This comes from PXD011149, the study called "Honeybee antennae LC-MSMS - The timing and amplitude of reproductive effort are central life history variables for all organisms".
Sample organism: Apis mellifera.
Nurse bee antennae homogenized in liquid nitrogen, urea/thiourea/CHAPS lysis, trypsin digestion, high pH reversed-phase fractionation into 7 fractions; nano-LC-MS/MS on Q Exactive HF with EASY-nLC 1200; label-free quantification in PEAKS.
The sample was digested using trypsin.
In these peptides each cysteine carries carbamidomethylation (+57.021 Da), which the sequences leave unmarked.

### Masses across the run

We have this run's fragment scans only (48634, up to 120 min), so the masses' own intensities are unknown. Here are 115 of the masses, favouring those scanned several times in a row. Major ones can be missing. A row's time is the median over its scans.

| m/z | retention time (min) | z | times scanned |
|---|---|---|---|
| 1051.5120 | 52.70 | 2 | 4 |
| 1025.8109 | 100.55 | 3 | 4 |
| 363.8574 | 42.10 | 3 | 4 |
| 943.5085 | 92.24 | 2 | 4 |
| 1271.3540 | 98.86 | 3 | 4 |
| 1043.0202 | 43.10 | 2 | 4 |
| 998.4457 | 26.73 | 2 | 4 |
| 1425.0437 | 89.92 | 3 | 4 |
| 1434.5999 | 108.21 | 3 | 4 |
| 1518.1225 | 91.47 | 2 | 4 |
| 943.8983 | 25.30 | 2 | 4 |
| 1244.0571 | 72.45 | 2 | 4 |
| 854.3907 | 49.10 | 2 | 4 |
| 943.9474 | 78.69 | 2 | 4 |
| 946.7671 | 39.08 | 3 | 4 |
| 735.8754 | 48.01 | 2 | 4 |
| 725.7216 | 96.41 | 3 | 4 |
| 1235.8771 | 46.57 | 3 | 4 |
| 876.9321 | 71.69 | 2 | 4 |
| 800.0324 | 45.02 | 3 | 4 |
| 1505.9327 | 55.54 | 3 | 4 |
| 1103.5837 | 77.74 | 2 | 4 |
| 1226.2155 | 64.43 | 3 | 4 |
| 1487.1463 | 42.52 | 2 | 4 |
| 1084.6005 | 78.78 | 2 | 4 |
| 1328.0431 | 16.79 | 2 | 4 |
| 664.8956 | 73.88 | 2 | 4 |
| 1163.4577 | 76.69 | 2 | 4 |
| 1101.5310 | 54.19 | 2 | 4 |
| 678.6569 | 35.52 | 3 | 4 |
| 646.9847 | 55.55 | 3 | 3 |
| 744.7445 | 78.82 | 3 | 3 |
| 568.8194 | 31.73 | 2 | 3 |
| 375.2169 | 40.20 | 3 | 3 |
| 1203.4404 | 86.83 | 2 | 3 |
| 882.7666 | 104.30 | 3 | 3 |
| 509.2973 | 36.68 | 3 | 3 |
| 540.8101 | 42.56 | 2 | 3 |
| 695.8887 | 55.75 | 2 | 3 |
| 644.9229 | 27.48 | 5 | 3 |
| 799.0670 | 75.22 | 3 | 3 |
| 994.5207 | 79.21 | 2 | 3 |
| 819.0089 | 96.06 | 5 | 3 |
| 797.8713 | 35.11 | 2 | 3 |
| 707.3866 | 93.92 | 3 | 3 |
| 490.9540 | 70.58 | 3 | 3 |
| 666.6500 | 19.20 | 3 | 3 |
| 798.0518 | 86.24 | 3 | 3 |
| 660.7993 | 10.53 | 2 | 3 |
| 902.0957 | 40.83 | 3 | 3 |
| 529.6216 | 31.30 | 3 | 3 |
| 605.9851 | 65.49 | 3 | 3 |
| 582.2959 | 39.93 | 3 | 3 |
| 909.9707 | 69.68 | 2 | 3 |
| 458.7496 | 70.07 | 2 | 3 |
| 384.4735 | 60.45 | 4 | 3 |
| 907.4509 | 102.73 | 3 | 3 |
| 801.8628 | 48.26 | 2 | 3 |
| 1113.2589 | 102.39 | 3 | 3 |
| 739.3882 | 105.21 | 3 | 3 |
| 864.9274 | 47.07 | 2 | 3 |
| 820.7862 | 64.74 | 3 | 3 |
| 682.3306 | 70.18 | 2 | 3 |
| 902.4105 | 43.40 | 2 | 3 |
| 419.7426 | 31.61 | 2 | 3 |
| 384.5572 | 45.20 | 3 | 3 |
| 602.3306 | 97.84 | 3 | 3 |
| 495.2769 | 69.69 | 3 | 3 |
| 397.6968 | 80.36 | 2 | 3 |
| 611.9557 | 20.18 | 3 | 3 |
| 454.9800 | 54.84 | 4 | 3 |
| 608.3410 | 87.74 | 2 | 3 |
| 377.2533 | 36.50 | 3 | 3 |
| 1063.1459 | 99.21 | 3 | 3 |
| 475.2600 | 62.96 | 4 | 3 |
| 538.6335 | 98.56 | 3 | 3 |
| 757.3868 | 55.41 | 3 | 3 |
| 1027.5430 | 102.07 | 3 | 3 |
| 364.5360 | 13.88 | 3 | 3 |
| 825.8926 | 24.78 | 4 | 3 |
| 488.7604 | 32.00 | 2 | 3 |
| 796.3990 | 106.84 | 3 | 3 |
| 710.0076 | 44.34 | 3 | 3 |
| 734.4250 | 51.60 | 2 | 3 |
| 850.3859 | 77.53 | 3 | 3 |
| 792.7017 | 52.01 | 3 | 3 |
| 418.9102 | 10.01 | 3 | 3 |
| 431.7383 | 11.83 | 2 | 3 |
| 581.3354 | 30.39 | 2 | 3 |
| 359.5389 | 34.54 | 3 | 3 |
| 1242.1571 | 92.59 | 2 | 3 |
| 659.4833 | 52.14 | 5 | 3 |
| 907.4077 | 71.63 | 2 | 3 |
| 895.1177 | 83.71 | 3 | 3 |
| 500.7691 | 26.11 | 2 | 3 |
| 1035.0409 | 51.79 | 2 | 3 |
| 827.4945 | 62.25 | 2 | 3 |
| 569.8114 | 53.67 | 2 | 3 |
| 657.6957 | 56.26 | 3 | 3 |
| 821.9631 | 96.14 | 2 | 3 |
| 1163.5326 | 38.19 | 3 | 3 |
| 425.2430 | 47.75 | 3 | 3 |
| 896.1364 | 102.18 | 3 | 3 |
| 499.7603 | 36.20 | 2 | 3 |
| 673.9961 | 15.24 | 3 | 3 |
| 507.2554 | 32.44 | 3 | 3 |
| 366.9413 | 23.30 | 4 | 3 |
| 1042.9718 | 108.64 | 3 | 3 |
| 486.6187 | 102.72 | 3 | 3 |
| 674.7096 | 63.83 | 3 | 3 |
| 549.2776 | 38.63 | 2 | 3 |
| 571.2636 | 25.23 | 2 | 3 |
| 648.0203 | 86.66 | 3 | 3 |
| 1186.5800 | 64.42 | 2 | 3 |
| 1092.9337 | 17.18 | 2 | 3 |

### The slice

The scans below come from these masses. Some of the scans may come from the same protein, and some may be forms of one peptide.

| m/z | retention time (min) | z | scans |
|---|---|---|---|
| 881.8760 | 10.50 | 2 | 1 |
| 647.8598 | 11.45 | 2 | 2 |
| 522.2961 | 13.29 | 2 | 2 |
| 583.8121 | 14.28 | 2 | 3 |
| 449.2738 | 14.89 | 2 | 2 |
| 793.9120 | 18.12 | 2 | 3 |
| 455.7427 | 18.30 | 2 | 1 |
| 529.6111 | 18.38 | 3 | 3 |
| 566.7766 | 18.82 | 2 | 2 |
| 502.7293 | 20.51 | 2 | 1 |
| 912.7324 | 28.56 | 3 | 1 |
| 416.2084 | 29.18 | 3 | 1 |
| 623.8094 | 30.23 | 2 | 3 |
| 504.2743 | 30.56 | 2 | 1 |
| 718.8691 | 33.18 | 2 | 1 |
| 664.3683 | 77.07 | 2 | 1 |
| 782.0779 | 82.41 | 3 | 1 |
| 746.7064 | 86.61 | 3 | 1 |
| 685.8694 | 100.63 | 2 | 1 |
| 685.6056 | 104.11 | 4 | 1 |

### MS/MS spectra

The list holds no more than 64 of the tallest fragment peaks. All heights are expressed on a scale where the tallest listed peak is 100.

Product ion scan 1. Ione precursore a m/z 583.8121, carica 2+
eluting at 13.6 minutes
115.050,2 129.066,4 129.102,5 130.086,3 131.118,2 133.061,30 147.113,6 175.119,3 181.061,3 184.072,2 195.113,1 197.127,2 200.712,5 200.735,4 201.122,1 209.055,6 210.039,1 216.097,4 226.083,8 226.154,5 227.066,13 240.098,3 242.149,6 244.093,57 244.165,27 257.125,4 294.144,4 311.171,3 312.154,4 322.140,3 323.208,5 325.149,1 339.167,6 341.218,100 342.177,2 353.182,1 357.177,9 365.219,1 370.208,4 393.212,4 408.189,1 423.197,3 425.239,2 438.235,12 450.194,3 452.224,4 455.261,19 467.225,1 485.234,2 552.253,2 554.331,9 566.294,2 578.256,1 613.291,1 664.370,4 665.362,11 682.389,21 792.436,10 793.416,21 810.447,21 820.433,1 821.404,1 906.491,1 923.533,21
ID: DQLQQVNPPK
Confidence: very high
Peak labels: y3 (341.218) | b2 (244.093) | y2 (244.165) | y6 (682.389) | y7-NH3 (793.416) | y7 (810.447) | y8 (923.533) | y4 (455.261) | b2-NH3 (227.066) | y4-NH3 (438.235) | y6-NH3 (665.362) | y5 (554.331) | b3 (357.177) | b2-H2O (226.083) | y1 (147.113) | int. QL (242.149) | b3-H2O (339.167) | y3-H2O (323.208) | y1-H2O (129.102) | y2-H2O (226.154) | int. QQ (257.125) | a2 (216.097) | int. QLQ (370.208) | y1-NH3 (130.086) | int. VNP (311.171) | int. QVN (342.177) | b4 (485.234) | b5 (613.291) | b4-H2O (467.225) | int. PP (195.113)

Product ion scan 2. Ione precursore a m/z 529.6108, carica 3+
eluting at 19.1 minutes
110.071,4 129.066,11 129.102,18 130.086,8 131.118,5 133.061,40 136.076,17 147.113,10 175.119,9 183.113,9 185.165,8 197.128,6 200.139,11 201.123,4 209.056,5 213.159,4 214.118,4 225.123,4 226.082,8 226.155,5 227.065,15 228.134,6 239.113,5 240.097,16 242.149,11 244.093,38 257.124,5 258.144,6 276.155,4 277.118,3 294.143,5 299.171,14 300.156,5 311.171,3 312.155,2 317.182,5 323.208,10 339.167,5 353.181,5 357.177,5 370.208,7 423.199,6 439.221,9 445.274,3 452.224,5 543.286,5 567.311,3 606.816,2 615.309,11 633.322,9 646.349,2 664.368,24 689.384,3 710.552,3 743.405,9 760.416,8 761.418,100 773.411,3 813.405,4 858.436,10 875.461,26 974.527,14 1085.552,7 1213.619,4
Relative to scan 1, this peptide measures about 420.20 Da heavier. The peaks in common include scan 1's b2, b3 and y1. Moved by the same mass: scan 1's y2 to 664.368 (y5 here), y3 to 761.418 (y6 here), y4 to 875.461 (y7 here), y5 to 974.527 (y8 here).
ID: DQLQQVNPPKYEK
Confidence: very high
Peak labels: y6 (761.418) | b2 (244.093) | y7 (875.461) | y5 (664.368) | y1-H2O (129.102) | imm(Y) (136.076) | b2-NH3 (227.065) | y8 (974.527) | int. PPKYE (615.309) | int. QV-CO (200.139) | int. QL (242.149) | y1 (147.113) | int. PPK (323.208) | y7-NH3 (858.436) | y3 (439.221) | y6-H2O (743.405) | y1-NH3 (130.086) | b2-H2O (226.082) | int. QLQ (370.208) | y9-NH3 (1085.552) | y2-H2O (258.144) | int. QV (228.134) | b3-H2O (339.167) | y9-NH3^2+ (543.286) | b3 (357.177) | int. PK (226.155) | int. QQ (257.124) | y2 (276.155) | int. VN (214.118) | y10-NH3 (1213.619) | y4 (567.311) | int. VNP (311.171) | y10-H2O^2+ (606.816) | y5-H2O (646.349)

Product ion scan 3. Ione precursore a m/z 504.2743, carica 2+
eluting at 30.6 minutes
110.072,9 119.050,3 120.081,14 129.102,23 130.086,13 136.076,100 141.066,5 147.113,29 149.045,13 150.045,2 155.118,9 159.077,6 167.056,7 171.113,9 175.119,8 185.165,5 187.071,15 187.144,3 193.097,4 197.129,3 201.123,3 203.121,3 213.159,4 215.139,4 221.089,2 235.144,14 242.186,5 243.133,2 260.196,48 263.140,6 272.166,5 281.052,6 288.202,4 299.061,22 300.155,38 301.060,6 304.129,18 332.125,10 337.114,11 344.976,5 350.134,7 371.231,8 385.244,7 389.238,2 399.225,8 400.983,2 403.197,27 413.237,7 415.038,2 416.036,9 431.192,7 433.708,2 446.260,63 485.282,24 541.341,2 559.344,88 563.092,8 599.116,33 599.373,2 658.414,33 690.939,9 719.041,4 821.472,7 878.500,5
ID: EGYVLGEIK
Confidence: very high
Peak labels: imm(Y) (136.076) | y5 (559.344) | y4 (446.260) | y2 (260.196) | int. LGE (300.155) | y6 (658.414) | y1 (147.113) | y1-H2O (129.102) | b2 (187.071) | int. YV-CO (235.144) | y1-NH3 (130.086) | b3-H2O (332.125) | int. LG (171.113) | y3-H2O (371.231) | int. VLGE (399.225) | int. LGEI (413.237) | y7 (821.472) | b3 (350.134) | b4-H2O (431.192) | int. YV (263.140) | a2 (159.077) | int. VL-CO (185.165) | y8 (878.500) | y2-H2O (242.186) | int. EI-CO (215.139) | int. VL (213.159) | int. EI (243.133) | y3 (389.238)

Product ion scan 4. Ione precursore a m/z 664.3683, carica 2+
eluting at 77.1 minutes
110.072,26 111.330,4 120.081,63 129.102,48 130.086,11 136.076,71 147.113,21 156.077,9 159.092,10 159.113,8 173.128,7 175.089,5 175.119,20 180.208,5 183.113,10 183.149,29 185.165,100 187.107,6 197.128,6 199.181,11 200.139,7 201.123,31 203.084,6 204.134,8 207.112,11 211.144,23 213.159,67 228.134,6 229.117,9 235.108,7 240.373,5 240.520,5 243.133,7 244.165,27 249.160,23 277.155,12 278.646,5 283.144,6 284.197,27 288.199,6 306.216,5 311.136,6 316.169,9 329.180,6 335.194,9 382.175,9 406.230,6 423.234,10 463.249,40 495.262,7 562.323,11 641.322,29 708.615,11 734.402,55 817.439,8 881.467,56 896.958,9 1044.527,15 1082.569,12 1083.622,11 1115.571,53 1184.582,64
ID: VIAYFATVGASTK
Confidence: very high
Peak labels: a2 (185.165) | imm(Y) (136.076) | b2 (213.159) | imm(F) (120.081) | y9 (881.467) | y8 (734.402) | y11 (1115.571) | y1-H2O (129.102) | y5 (463.249) | int. TV (201.123) | b3 (284.197) | y1 (147.113) | y10 (1044.527) | int. AY-CO (207.112) | y1-NH3 (130.086) | y6 (562.323) | int. TV-H2O (183.113) | y3 (335.194) | int. AYF (382.175) | int. AY (235.108) | int. TV-CO (173.128) | int. IAYF (495.262) | int. ATVG (329.180) | y4 (406.230) | int. VGA (228.134) | int. YF (311.136) | int. YF-CO (283.144)

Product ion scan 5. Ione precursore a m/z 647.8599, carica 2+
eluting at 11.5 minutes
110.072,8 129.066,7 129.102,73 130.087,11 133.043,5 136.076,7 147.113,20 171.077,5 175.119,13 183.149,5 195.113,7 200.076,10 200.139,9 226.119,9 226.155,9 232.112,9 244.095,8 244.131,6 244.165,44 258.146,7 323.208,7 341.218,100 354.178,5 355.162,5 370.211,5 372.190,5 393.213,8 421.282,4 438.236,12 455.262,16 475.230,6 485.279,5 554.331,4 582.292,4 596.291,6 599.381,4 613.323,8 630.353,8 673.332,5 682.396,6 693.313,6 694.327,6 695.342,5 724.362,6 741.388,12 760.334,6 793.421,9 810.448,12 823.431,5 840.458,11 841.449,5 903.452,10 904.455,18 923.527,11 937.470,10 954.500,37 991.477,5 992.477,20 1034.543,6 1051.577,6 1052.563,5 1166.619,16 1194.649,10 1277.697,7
Relative to scan 1, this peptide measures about 128.10 Da heavier. The peaks in common include that scan's y1, y2, y3, y4, y5, y6, y7 and y8. Shifted by that mass: scan 1's b2 to 372.190 (b3 here), b4 to 613.323 (b5 here), b5 to 741.388 (b6 here).
ID: KDQLQQVNPPK
Confidence: very high
Peak labels: y3 (341.218) | y1-H2O (129.102) | y2 (244.165) | b8 (954.500) | y1 (147.113) | y10 (1166.619) | y4 (455.262) | b6 (741.388) | y7 (810.448) | y4-NH3 (438.236) | y1-NH3 (130.087) | y8 (923.527) | b7 (840.458) | b8-NH3 (937.470) | y2-H2O (226.155) | b2-H2O (226.119) | y7-NH3 (793.421) | b5 (613.323) | int. DQ (244.095) | y3-H2O (323.208) | int. PP (195.113) | b2 (244.131) | b6-NH3 (724.362) | y6 (682.396) | int. QLQ (370.211) | b3 (372.190) | b3-NH3 (355.162) | b3-H2O (354.178) | b7-NH3 (823.431) | y5 (554.331)

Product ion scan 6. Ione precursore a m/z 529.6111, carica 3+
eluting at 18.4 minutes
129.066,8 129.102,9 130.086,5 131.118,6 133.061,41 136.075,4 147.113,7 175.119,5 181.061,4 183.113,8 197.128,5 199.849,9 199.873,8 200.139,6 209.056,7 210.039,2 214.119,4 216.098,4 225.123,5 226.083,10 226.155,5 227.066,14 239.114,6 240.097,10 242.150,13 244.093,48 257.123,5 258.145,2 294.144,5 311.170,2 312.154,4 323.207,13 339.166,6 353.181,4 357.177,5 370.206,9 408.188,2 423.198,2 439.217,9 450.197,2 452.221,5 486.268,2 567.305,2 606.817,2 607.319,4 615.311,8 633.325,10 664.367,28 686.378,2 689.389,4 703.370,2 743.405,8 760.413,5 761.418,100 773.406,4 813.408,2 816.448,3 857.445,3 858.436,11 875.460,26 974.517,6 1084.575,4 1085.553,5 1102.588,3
Same precursor as scan 2. The peaks in common include scan 2's b3, y1, y3, y4, y5, y6, y7 and y8.
ID: DQLQQVNPPKYEK
Confidence: very high
Peak labels: y6 (761.418) | b2 (244.093) | y5 (664.367) | y7 (875.460) | b2-NH3 (227.066) | int. QL (242.150) | int. PPK (323.207) | y7-NH3 (858.436) | b2-H2O (226.083) | int. QLQ (370.206) | y1-H2O (129.102) | y3 (439.217) | y6-H2O (743.405) | int. PPKYE (615.311) | y1 (147.113) | b3-H2O (339.166) | y8 (974.517) | y1-NH3 (130.086) | y9-NH3 (1085.553) | int. PK (226.155) | b3 (357.177) | int. QQ (257.123) | a2 (216.098) | y10-NH3^2+ (607.319) | int. VN (214.119) | y9-H2O (1084.575) | imm(Y) (136.075) | y9 (1102.588) | y7-H2O (857.445) | int. VNP (311.170) | y4 (567.305) | int. PPKY (486.268) | y2-H2O (258.145) | y10-H2O^2+ (606.817)

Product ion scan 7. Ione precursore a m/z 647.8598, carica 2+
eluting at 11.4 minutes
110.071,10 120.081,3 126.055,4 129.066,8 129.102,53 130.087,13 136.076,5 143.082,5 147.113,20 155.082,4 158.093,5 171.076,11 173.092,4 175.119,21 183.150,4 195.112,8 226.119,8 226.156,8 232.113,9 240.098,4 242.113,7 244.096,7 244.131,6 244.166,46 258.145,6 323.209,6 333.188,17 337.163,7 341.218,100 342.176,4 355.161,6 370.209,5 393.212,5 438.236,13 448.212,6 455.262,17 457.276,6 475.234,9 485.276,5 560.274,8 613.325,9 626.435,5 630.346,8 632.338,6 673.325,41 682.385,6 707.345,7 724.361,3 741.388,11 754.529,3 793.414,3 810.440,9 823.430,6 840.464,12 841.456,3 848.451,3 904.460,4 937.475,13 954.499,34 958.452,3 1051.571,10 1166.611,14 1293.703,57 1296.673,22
Same precursor as scan 5 and at about the same time. Recurring here: that scan's b8, y1, y2, y3, y4, y6, y7 and y10.
ID: KDQLQQVNPPK
Confidence: very high
Peak labels: y3 (341.218) | y1-H2O (129.102) | y2 (244.166) | b8 (954.499) | y1 (147.113) | y4 (455.262) | y6-NH3^2+ (333.188) | y10 (1166.611) | y4-NH3 (438.236) | y1-NH3 (130.087) | b8-NH3 (937.475) | b7 (840.464) | b6 (741.388) | b9 (1051.571) | b5 (613.325) | y7 (810.440) | b2-H2O (226.119) | int. PP (195.112) | y2-H2O (226.156) | b7-NH3 (823.430) | y6 (682.385) | b2 (244.131) | b3-NH3 (355.161) | a4 (457.276) | y3-H2O (323.209) | int. QLQ (370.209) | b4 (485.276) | int. QVN (342.176) | b6-NH3 (724.361) | y7-NH3 (793.414)

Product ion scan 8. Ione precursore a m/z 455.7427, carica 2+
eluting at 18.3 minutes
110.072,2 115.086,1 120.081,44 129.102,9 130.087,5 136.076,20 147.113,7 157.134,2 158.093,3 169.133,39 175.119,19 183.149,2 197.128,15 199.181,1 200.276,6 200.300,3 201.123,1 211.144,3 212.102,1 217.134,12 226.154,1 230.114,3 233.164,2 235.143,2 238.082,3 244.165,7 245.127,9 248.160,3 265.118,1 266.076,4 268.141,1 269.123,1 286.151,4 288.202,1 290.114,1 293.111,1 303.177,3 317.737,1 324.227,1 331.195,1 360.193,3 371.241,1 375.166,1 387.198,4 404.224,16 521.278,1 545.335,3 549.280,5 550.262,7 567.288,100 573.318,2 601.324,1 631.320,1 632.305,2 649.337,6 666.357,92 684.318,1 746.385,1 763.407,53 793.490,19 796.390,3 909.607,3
ID: FPVYTQR
Confidence: very high
Peak labels: y4 (567.288) | y5 (666.357) | y6 (763.407) | imm(F) (120.081) | int. PV-CO (169.133) | imm(Y) (136.076) | y1 (175.119) | y3 (404.224) | int. PV (197.128) | a2 (217.134) | b2 (245.127) | y4-NH3 (550.262) | y4-H2O (549.280) | y3-NH3 (387.198) | y2-NH3 (286.151) | y2 (303.177) | int. TQ (230.114) | y1-NH3 (158.093) | int. PVY (360.193) | y6-NH3 (746.385) | int. YT (265.118) | int. TQ-H2O (212.102)

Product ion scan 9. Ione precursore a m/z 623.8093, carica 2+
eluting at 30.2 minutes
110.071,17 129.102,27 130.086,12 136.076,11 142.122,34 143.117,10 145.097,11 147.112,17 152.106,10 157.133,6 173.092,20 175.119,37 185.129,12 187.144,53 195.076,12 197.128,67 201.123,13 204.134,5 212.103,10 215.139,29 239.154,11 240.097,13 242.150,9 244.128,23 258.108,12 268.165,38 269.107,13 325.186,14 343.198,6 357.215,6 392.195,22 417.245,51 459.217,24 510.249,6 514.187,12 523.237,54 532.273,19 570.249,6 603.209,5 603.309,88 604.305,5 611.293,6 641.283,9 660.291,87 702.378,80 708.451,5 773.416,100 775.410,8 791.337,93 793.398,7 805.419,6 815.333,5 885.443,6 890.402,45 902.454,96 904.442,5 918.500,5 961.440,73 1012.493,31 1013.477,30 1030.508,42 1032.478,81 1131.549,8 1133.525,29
ID: ITAAVMHMGGMK
Confidence: very high
Peak labels: y7 (791.337) | y6 (660.291) | y10 (1032.478) | y9 (961.440) | b2-H2O (197.128) | y5 (523.237) | a2 (187.144) | y8 (890.402) | b3-H2O (268.165) | b2 (215.139) | y11 (1133.525) | y1-H2O (129.102) | int. TAA (244.128) | y4 (392.195) | int. TA (173.092) | y1 (147.112) | imm(H) (110.071) | int. MH (269.107) | y1-NH3 (130.086) | int. TA-CO (145.097) | int. AAV (242.150) | b4 (357.215)
Likely also present: LTQEAVADLER (2+, m/z 622.83): y1 (175.119) | b3 (343.198) | y3 (417.245) | y4 (532.273) | y5 (603.309) | y6 (702.378) | y7 (773.416) | y8 (902.454) | y9 (1030.508)

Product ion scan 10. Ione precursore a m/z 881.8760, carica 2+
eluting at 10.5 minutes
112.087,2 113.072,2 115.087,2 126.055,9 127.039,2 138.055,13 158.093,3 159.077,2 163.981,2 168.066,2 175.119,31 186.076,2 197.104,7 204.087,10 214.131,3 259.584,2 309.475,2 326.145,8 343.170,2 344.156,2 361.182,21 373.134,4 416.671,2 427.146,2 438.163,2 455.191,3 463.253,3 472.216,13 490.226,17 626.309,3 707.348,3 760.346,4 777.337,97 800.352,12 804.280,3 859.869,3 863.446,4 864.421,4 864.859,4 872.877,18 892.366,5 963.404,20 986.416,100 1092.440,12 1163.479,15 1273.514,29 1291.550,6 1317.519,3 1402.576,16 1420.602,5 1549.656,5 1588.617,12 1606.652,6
ID: GREEQAEADGTEEGER
Confidence: very high
Peak labels: b9 (986.416) | y7 (777.337) | y1 (175.119) | b12 (1273.514) | y3 (361.182) | y9 (963.404) | parent-H2O^2+ (872.877) | y4 (490.226) | b13 (1402.576) | y11 (1163.479) | b4 (472.216) | b15 (1588.617) | y10 (1092.440) | b7 (800.352) | b3-NH3 (326.145) | b2-NH3 (197.104) | y12 (1291.550) | y8 (892.366) | y13 (1420.602) | int. EADG (373.134) | b2 (214.131) | y1-NH3 (158.093) | b4-NH3 (455.191) | y3-NH3 (344.156) | imm(R-NH3) (112.087) | b3 (343.170) | int. GT (159.077)

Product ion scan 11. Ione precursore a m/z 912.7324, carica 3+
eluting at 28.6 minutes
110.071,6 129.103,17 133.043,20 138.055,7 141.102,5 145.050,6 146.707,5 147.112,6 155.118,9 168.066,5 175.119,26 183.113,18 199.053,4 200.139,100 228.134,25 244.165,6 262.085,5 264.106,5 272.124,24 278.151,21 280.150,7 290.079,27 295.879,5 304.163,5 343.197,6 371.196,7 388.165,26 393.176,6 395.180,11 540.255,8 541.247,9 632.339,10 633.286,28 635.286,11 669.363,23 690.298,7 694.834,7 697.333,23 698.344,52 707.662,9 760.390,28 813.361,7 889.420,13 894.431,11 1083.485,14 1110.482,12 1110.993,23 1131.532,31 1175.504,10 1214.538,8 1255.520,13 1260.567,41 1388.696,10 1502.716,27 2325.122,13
ID: NICEGGDEMDINKENQEQQSIER
Confidence: very high
Peak labels: a2 (200.139) | y10 (1260.567) | y9 (1131.532) | y6 (760.390) | int. CE (290.079) | y12 (1502.716) | y1 (175.119) | b3 (388.165) | b2 (228.134) | y19^2+ isotope (1110.993) | imm(C(cam)) (133.043) | y7 (889.420) | y19^2+ (1110.482) | y11 (1388.696) | y5 (632.339) | y11^2+ (694.834) | y2 (304.163) | int. CE-CO (262.085)

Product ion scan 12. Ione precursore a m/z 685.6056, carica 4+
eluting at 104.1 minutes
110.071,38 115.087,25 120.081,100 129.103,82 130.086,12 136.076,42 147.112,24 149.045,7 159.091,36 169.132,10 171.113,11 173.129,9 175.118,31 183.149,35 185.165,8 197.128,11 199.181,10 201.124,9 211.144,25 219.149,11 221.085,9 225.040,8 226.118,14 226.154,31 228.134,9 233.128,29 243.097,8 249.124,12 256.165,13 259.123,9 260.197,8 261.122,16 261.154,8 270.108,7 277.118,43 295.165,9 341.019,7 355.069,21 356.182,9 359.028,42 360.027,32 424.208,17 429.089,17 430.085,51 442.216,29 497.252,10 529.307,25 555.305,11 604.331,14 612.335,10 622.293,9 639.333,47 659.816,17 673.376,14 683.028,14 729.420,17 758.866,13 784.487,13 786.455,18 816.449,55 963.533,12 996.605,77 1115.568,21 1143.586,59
ID: PKPKPQEGEDPDPTPYLFVSLEQK
Confidence: moderate
Peak labels: imm(F) (120.081) | y1-H2O (129.103) | imm(Y) (136.076) | b2 (226.154) | y1 (147.112) | b12^2+ (659.816) | y5 (604.331) | b14^2+ (758.866) | y1-NH3 (130.086) | y10^2+ (612.335)

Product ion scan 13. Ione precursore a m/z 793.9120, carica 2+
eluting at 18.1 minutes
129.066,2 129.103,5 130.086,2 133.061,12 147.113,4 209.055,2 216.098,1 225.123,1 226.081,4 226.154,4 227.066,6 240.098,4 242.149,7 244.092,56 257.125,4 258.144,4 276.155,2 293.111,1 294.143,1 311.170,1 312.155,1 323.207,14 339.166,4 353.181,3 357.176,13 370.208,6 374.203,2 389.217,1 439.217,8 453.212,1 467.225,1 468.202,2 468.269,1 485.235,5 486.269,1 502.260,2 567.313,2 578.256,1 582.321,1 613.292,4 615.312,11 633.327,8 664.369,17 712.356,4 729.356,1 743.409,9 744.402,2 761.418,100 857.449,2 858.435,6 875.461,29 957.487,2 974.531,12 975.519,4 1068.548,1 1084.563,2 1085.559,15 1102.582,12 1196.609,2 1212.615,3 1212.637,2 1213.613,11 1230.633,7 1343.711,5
The same neutral mass as scan 2, at another charge. Shared peaks include that scan's y1, y2, y3, y4, y5, y6, y7 and y8.
ID: DQLQQVNPPKYEK
Confidence: very high
Peak labels: y6 (761.418) | b2 (244.092) | y7 (875.461) | y5 (664.369) | y9-NH3 (1085.559) | int. PPK (323.207) | b3 (357.176) | y9 (1102.582) | y8 (974.531) | y10-NH3 (1213.613) | int. PPKYE (615.312) | y6-H2O (743.409) | y3 (439.217) | y10 (1230.633) | int. QL (242.149) | int. QLQ (370.208) | b2-NH3 (227.066) | y7-NH3 (858.435) | b4 (485.235) | y11 (1343.711) | y1-H2O (129.103) | int. QQ (257.125) | b2-H2O (226.081) | int. PK (226.154) | b5 (613.292) | y2-H2O (258.144) | y1 (147.113) | b3-H2O (339.166) | b6 (712.356) | y1-NH3 (130.086) | b4-NH3 (468.202) | y2 (276.155) | y4 (567.313) | y9-H2O (1084.563) | y10-H2O (1212.637) | y7-H2O (857.449) | y6-NH3 (744.402) | int. VNP (311.170) | int. PPKY (486.269) | int. PKY (389.217) | a2 (216.098) | int. YE (293.111) | b4-H2O (467.225)

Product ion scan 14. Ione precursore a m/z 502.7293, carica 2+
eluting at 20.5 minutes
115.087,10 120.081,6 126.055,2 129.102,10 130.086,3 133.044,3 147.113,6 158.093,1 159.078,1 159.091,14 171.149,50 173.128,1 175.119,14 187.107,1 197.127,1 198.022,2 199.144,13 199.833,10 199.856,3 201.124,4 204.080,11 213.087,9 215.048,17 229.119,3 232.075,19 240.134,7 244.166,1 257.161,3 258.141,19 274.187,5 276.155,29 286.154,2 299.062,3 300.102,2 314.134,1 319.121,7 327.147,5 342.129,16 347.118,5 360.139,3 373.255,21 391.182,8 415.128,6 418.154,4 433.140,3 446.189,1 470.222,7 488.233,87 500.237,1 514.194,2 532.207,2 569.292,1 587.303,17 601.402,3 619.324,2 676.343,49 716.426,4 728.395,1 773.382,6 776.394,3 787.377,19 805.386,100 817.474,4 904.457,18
ID: ACWVPDEK
Confidence: very high
Peak labels: y4 (488.233) | y2 (276.155) | b2 (232.075) | y2-H2O (258.141) | y5 (587.303) | int. PDE (342.129) | imm(W) (159.091) | a2 (204.080) | y1-H2O (129.102) | y3 (391.182) | y4-H2O (470.222) | y1 (147.113) | y6 (773.382) | b3 (418.154) | y1-NH3 (130.086) | imm(C(cam)) (133.044) | y5-H2O (569.292) | int. CWV (446.189)

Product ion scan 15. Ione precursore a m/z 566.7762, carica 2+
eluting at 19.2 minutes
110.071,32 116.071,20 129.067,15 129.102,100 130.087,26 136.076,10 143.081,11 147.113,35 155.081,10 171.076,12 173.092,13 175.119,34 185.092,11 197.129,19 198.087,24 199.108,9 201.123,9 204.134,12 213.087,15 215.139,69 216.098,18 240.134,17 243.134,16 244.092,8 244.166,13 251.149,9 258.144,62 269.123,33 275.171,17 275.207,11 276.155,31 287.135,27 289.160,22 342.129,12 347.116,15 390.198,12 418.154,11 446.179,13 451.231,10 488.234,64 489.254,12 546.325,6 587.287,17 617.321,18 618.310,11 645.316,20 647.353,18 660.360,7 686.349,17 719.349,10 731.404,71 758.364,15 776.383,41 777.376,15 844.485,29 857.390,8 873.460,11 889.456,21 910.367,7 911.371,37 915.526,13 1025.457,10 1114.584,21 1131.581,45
Relative to scan 14, the neutral mass is about 128.09 Da heavier. Recurring here: scan 14's y1, y2 and y4.
ID: KACWVPDEK
Confidence: high
Peak labels: y1-H2O (129.102) | y4 (488.234) | y2-H2O (258.144) | y1 (147.113) | y2 (276.155) | y1-NH3 (130.087) | b5 (645.316) | a5 (617.321) | b7 (857.390)

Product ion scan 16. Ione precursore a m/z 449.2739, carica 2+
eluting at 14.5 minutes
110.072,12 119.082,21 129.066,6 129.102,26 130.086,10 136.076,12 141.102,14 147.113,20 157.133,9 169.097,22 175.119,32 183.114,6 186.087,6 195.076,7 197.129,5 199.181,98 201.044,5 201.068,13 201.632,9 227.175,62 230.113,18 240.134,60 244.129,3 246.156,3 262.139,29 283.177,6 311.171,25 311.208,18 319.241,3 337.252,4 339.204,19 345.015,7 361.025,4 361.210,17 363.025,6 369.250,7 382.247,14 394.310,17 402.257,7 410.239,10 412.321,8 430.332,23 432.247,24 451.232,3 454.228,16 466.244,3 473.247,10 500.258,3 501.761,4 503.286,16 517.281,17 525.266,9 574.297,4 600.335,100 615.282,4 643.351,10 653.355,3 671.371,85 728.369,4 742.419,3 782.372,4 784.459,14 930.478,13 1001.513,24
ID: ILAPAAVDK
Confidence: very high
Peak labels: y6 (600.335) | a2 (199.181) | y7 (671.371) | b2 (227.175) | int. APA (240.134) | y2 (262.139) | y1-H2O (129.102) | int. APAA (311.171) | y4 (432.247) | int. AP (169.097) | y1 (147.113) | int. PAAV (339.204) | y3 (361.210) | int. PAAVD (454.228) | y5 (503.286) | y8 (784.459) | int. AP-CO (141.102) | y1-NH3 (130.086) | y7-H2O (653.355) | y2-H2O (244.129)

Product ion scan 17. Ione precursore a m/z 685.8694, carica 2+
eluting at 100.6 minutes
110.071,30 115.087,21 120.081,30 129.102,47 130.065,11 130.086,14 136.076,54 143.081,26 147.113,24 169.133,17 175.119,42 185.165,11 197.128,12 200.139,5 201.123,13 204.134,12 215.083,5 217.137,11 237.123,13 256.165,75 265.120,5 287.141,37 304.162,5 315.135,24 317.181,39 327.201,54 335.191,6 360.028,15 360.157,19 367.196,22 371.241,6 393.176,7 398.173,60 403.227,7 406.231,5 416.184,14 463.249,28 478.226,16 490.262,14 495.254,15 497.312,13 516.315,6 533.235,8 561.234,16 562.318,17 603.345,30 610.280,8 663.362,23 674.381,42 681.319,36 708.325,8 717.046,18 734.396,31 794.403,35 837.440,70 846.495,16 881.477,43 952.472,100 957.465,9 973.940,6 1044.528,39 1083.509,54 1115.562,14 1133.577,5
Against scan 4, the neutral mass is about 43.00 Da heavier. Shared peaks include scan 4's y3, y4, y5, y6, y8, y9, y10 and y11. Moved by the same mass: scan 4's b2 to 256.165, b3 to 327.201.
ID: [Carbamyl]-VIAYFATVGASTK
Confidence: high
Peak labels: b2 (256.165) | imm(Y) (136.076) | b3 (327.201) | y1-H2O (129.102) | y9 (881.477) | y3-H2O (317.181) | y10 (1044.528) | y8 (734.396) | imm(F) (120.081) | y5 (463.249) | b1 (143.081) | y1 (147.113) | y7 (663.362) | a1 (115.087) | y6 (562.318) | y11 (1115.562) | y1-NH3 (130.086) | b4 (490.262) | y3 (335.191) | y4 (406.231)

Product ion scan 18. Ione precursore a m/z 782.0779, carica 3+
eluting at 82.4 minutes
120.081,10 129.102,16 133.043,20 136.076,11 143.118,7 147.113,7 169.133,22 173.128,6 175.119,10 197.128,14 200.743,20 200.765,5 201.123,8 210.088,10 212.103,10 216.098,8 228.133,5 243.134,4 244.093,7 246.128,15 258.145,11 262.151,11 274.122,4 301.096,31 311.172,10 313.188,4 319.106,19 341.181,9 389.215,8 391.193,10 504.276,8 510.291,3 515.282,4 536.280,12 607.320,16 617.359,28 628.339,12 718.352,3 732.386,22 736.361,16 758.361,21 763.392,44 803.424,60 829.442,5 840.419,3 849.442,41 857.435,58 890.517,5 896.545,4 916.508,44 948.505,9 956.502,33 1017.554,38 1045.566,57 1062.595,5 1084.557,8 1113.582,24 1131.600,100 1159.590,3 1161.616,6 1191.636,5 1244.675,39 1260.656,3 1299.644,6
ID: KGSLEDQVVQTNPVLEAFGNAK
Confidence: very high
Peak labels: b8 (857.435) | y10 (1045.566) | y8 (849.442) | b9 (956.502) | b7 (758.361) | y6 (607.320) | y1-H2O (129.102) | y7 (736.361) | y5 (536.280) | b5^2+ (258.145) | imm(F) (120.081) | int. NPV (311.172) | y9 (948.505) | b10 (1084.557) | y2-NH3 (201.123) | y4 (389.215) | y1 (147.113) | b12 (1299.644) | a8 (829.442) | b5 (515.282) | y11 (1159.590) | y7-H2O (718.352) | y12 (1260.656) | int. PVLEA (510.291) | b8-NH3 (840.419)

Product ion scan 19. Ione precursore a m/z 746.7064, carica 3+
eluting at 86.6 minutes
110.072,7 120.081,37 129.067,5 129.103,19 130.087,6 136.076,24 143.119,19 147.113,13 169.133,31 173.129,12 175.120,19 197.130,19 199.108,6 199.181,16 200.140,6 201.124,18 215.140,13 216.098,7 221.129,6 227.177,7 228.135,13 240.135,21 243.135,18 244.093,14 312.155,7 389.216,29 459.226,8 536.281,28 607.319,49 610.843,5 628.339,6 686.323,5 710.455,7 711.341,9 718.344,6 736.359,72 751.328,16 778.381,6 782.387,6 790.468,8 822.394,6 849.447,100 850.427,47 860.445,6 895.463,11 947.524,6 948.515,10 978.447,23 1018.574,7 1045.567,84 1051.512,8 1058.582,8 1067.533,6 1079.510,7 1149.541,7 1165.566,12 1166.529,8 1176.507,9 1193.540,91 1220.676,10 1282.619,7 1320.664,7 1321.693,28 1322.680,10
Compared with scan 18, the neutral mass is about 106.11 Da lighter. Shared peaks include that scan's y1, y4, y5, y6, y7, y8, y9 and y10. Shifted by that mass: that scan's b8 to 751.328 (b7 here), b10 to 978.447 (b9 here), b12 to 1193.540 (b11 here).
ID: GSLEDQVVQTNPVLEAFGNAK plus a sodium ion in place of a proton (+21.982 Da), site not determined
Confidence: high
Peak labels: y8 (849.447) | b11 (1193.540) | y10 (1045.567) | y7 (736.359) | y6 (607.319) | imm(F) (120.081) | int. PV-CO (169.133) | y4 (389.216) | y5 (536.281) | b9 (978.447) | b3-H2O (240.135) | int. PV (197.130) | y1-H2O (129.103) | y2-NH3 (201.124) | int. LE (243.135) | b7 (751.328) | int. DQ (244.093) | int. LE-CO (215.140) | y1 (147.113) | int. QV (228.135) | y9 (948.515) | b11-NH3 (1176.507) | int. TN (216.098) | b10 (1079.510) | y1-NH3 (130.087) | y2-H2O (200.140) | y7-H2O (718.344)

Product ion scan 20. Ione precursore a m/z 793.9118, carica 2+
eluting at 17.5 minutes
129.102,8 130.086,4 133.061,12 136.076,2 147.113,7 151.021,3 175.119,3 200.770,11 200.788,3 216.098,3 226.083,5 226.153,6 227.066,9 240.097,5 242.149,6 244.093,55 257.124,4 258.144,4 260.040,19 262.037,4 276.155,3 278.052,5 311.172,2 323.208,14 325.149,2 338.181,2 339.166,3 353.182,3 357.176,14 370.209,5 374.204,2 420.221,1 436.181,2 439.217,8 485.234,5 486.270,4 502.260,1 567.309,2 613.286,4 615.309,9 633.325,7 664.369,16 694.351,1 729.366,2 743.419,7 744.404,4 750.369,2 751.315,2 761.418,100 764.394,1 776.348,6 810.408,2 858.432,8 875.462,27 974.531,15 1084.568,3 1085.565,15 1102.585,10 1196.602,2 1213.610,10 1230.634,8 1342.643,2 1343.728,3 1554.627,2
The same precursor as scan 13. Recurring here: that scan's y4, y5, y6, y7, y8, y9, y10 and y11.
ID: DQLQQVNPPKYEK
Confidence: very high
Peak labels: y6 (761.418) | b2 (244.093) | y7 (875.462) | y5 (664.369) | y9-NH3 (1085.565) | y8 (974.531) | b3 (357.176) | int. PPK (323.208) | y9 (1102.585) | y10-NH3 (1213.610) | int. PPKYE (615.309) | b2-NH3 (227.066) | y3 (439.217) | y10 (1230.634) | y1-H2O (129.102) | y7-NH3 (858.432) | y1 (147.113) | int. QL (242.149) | int. PK (226.153) | int. QLQ (370.209) | b2-H2O (226.083) | b4 (485.234) | y2-H2O (258.144) | int. PPKY (486.270) | b5 (613.286) | y1-NH3 (130.086) | int. QQ (257.124) | b3-H2O (339.166) | y2 (276.155) | a2 (216.098) | y9-H2O (1084.568) | y11 (1343.728) | y4 (567.309) | imm(Y) (136.076) | int. VNP (311.172) | b6-H2O (694.351)

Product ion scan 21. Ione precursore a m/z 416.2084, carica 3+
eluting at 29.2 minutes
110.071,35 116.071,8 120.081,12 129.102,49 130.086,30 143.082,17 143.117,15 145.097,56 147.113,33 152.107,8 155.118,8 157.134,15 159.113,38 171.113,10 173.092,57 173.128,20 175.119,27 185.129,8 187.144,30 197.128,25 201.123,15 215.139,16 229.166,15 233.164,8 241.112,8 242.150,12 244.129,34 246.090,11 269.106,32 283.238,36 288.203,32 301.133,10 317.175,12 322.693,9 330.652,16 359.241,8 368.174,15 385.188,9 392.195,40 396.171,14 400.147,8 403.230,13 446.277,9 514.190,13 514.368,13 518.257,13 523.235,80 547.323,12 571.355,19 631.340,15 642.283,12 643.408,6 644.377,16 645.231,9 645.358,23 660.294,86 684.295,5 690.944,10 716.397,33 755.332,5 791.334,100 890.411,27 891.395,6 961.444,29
The same neutral mass as scan 9, at another charge. The peaks in common include scan 9's b2, y1, y4, y5, y6, y7, y8 and y9.
ID: ITAAVMHMGGMK
Confidence: very high
Peak labels: y7 (791.334) | y6 (660.294) | y5 (523.235) | y1-H2O (129.102) | y4 (392.195) | imm(H) (110.071) | int. TAA (244.129) | y1 (147.113) | a2 (187.144) | y1-NH3 (130.086) | y9 (961.444) | y8 (890.411) | b2-H2O (197.128) | y6^2+ (330.652) | b2 (215.139) | int. VMH (368.174) | y7^2+ (396.171) | int. AAV (242.150) | int. MGG (246.090) | int. MHM (400.147)

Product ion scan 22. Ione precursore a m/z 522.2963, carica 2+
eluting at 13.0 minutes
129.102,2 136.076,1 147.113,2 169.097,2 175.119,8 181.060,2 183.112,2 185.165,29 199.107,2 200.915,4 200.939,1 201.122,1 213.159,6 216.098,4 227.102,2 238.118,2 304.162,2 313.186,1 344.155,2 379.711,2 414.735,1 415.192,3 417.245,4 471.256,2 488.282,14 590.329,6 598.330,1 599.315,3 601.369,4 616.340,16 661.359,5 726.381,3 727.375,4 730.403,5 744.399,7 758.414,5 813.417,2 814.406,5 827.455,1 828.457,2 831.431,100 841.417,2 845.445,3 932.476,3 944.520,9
ID: VISQQALER
Confidence: very high
Peak labels: y7 (831.431) | a2 (185.165) | y5 (616.340) | y4 (488.282) | y8 (944.520) | y1 (175.119) | y6 (744.399) | b2 (213.159) | y7-NH3 (814.406) | y6-NH3 (727.375) | int. SQ (216.098) | y3 (417.245) | y6-H2O (726.381) | y5-NH3 (599.315) | int. SQQA (415.192) | y7-H2O (813.417) | y4-NH3 (471.256) | int. SQQ (344.155) | y2 (304.162) | int. IS-H2O (183.112) | int. IS (201.122) | int. QAL (313.186) | y5-H2O (598.330)

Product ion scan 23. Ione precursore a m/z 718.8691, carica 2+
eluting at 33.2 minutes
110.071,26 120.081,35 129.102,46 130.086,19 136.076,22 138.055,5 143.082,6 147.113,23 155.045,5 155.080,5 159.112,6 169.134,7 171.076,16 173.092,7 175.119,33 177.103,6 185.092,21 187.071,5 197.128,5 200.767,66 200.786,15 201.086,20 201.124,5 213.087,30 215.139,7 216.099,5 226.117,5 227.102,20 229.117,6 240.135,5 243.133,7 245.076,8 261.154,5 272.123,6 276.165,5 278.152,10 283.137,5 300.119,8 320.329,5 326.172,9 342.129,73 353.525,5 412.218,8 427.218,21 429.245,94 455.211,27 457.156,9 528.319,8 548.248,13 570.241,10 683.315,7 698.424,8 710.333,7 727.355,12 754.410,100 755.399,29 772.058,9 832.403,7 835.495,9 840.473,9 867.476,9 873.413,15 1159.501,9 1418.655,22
ID: IDPDEIPEVPANK
Confidence: very high
Peak labels: y7 (754.410) | y4 (429.245) | int. PDE (342.129) | y1-H2O (129.102) | int. PDEI (455.211) | y1 (147.113) | y1-NH3 (130.086) | b5 (570.241) | int. DPDE (457.156) | y8 (867.476) | b3 (326.172) | y5 (528.319) | y4-NH3 (412.218) | b6 (683.315) | b2 (229.117) | y2 (261.154) | a2 (201.124)

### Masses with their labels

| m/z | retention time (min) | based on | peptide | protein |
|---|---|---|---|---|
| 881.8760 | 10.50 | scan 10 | GREEQAEADGTEEGER | Myosin heavy chain, muscle isoform X18 (A0A7M7MLV4) |
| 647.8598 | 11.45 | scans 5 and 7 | KDQLQQVNPPK | Myosin heavy chain, muscle isoform X18 (A0A7M7MLV4) |
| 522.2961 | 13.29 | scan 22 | VISQQALER | Myosin heavy chain, muscle isoform X18 (A0A7M7MLV4) |
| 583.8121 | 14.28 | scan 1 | DQLQQVNPPK | Myosin heavy chain, muscle isoform X18 (A0A7M7MLV4) |
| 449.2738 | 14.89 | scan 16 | ILAPAAVDK | a variant or close relative of Myosin heavy chain, muscle isoform X18 (A0A7M7MLV4) |
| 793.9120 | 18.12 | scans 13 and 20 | DQLQQVNPPKYEK | Myosin heavy chain, muscle isoform X18 (A0A7M7MLV4) |
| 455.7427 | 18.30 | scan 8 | FPVYTQR | Myosin heavy chain, muscle isoform X18 (A0A7M7MLV4) |
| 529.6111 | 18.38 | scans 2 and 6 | DQLQQVNPPKYEK | Myosin heavy chain, muscle isoform X18 (A0A7M7MLV4) |
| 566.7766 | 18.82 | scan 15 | KACWVPDEK | Myosin heavy chain, muscle isoform X18 (A0A7M7MLV4) |
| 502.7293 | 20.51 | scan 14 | ACWVPDEK | Myosin heavy chain, muscle isoform X18 (A0A7M7MLV4) |
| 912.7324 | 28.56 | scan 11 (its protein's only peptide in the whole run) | NICEGGDEMDINKENQEQQSIER | DNA-directed RNA polymerase subunit (A0A7M7MRJ0) (rests on one peptide) |
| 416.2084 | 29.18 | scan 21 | ITAAVMHMGGMK | Myosin heavy chain, muscle isoform X18 (A0A7M7MLV4) |
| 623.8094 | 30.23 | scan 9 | ITAAVMHMGGMK | Myosin heavy chain, muscle isoform X18 (A0A7M7MLV4) |
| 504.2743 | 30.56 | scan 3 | EGYVLGEIK | Myosin heavy chain, muscle isoform X18 (A0A7M7MLV4) |
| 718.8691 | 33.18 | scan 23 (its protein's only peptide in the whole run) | IDPDEIPEVPANK | peptidylprolyl isomerase (A0A7M7MGG2) (rests on one peptide) |
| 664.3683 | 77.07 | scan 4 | VIAYFATVGASTK | Myosin heavy chain, muscle isoform X18 (A0A7M7MLV4) |
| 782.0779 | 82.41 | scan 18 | KGSLEDQVVQTNPVLEAFGNAK | Myosin heavy chain, muscle isoform X18 (A0A7M7MLV4) |
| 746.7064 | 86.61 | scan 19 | GSLEDQVVQTNPVLEAFGNAK, carrying a sodium ion in place of a proton (+21.982 Da) at an undetermined site | Myosin heavy chain, muscle isoform X18 (A0A7M7MLV4) |
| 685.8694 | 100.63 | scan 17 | [Carbamyl]-VIAYFATVGASTK | Myosin heavy chain, muscle isoform X18 (A0A7M7MLV4) |
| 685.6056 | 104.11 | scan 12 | PKPKPQEGEDPDPTPYLFVSLEQK (uncertain) | Myosin heavy chain, muscle isoform X18 (A0A7M7MLV4), if the peptide is right |

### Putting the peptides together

- Scans 1, 2, 3, 4, 5, 6, 7, 8, 9, 10, 13, 14, 15, 16, 17, 18, 19, 20, 21 and 22: 14 peptides of Myosin heavy chain, muscle isoform X18 (LOC409843, A0A7M7MLV4) or of its close relatives. Scan 12 may belong here too.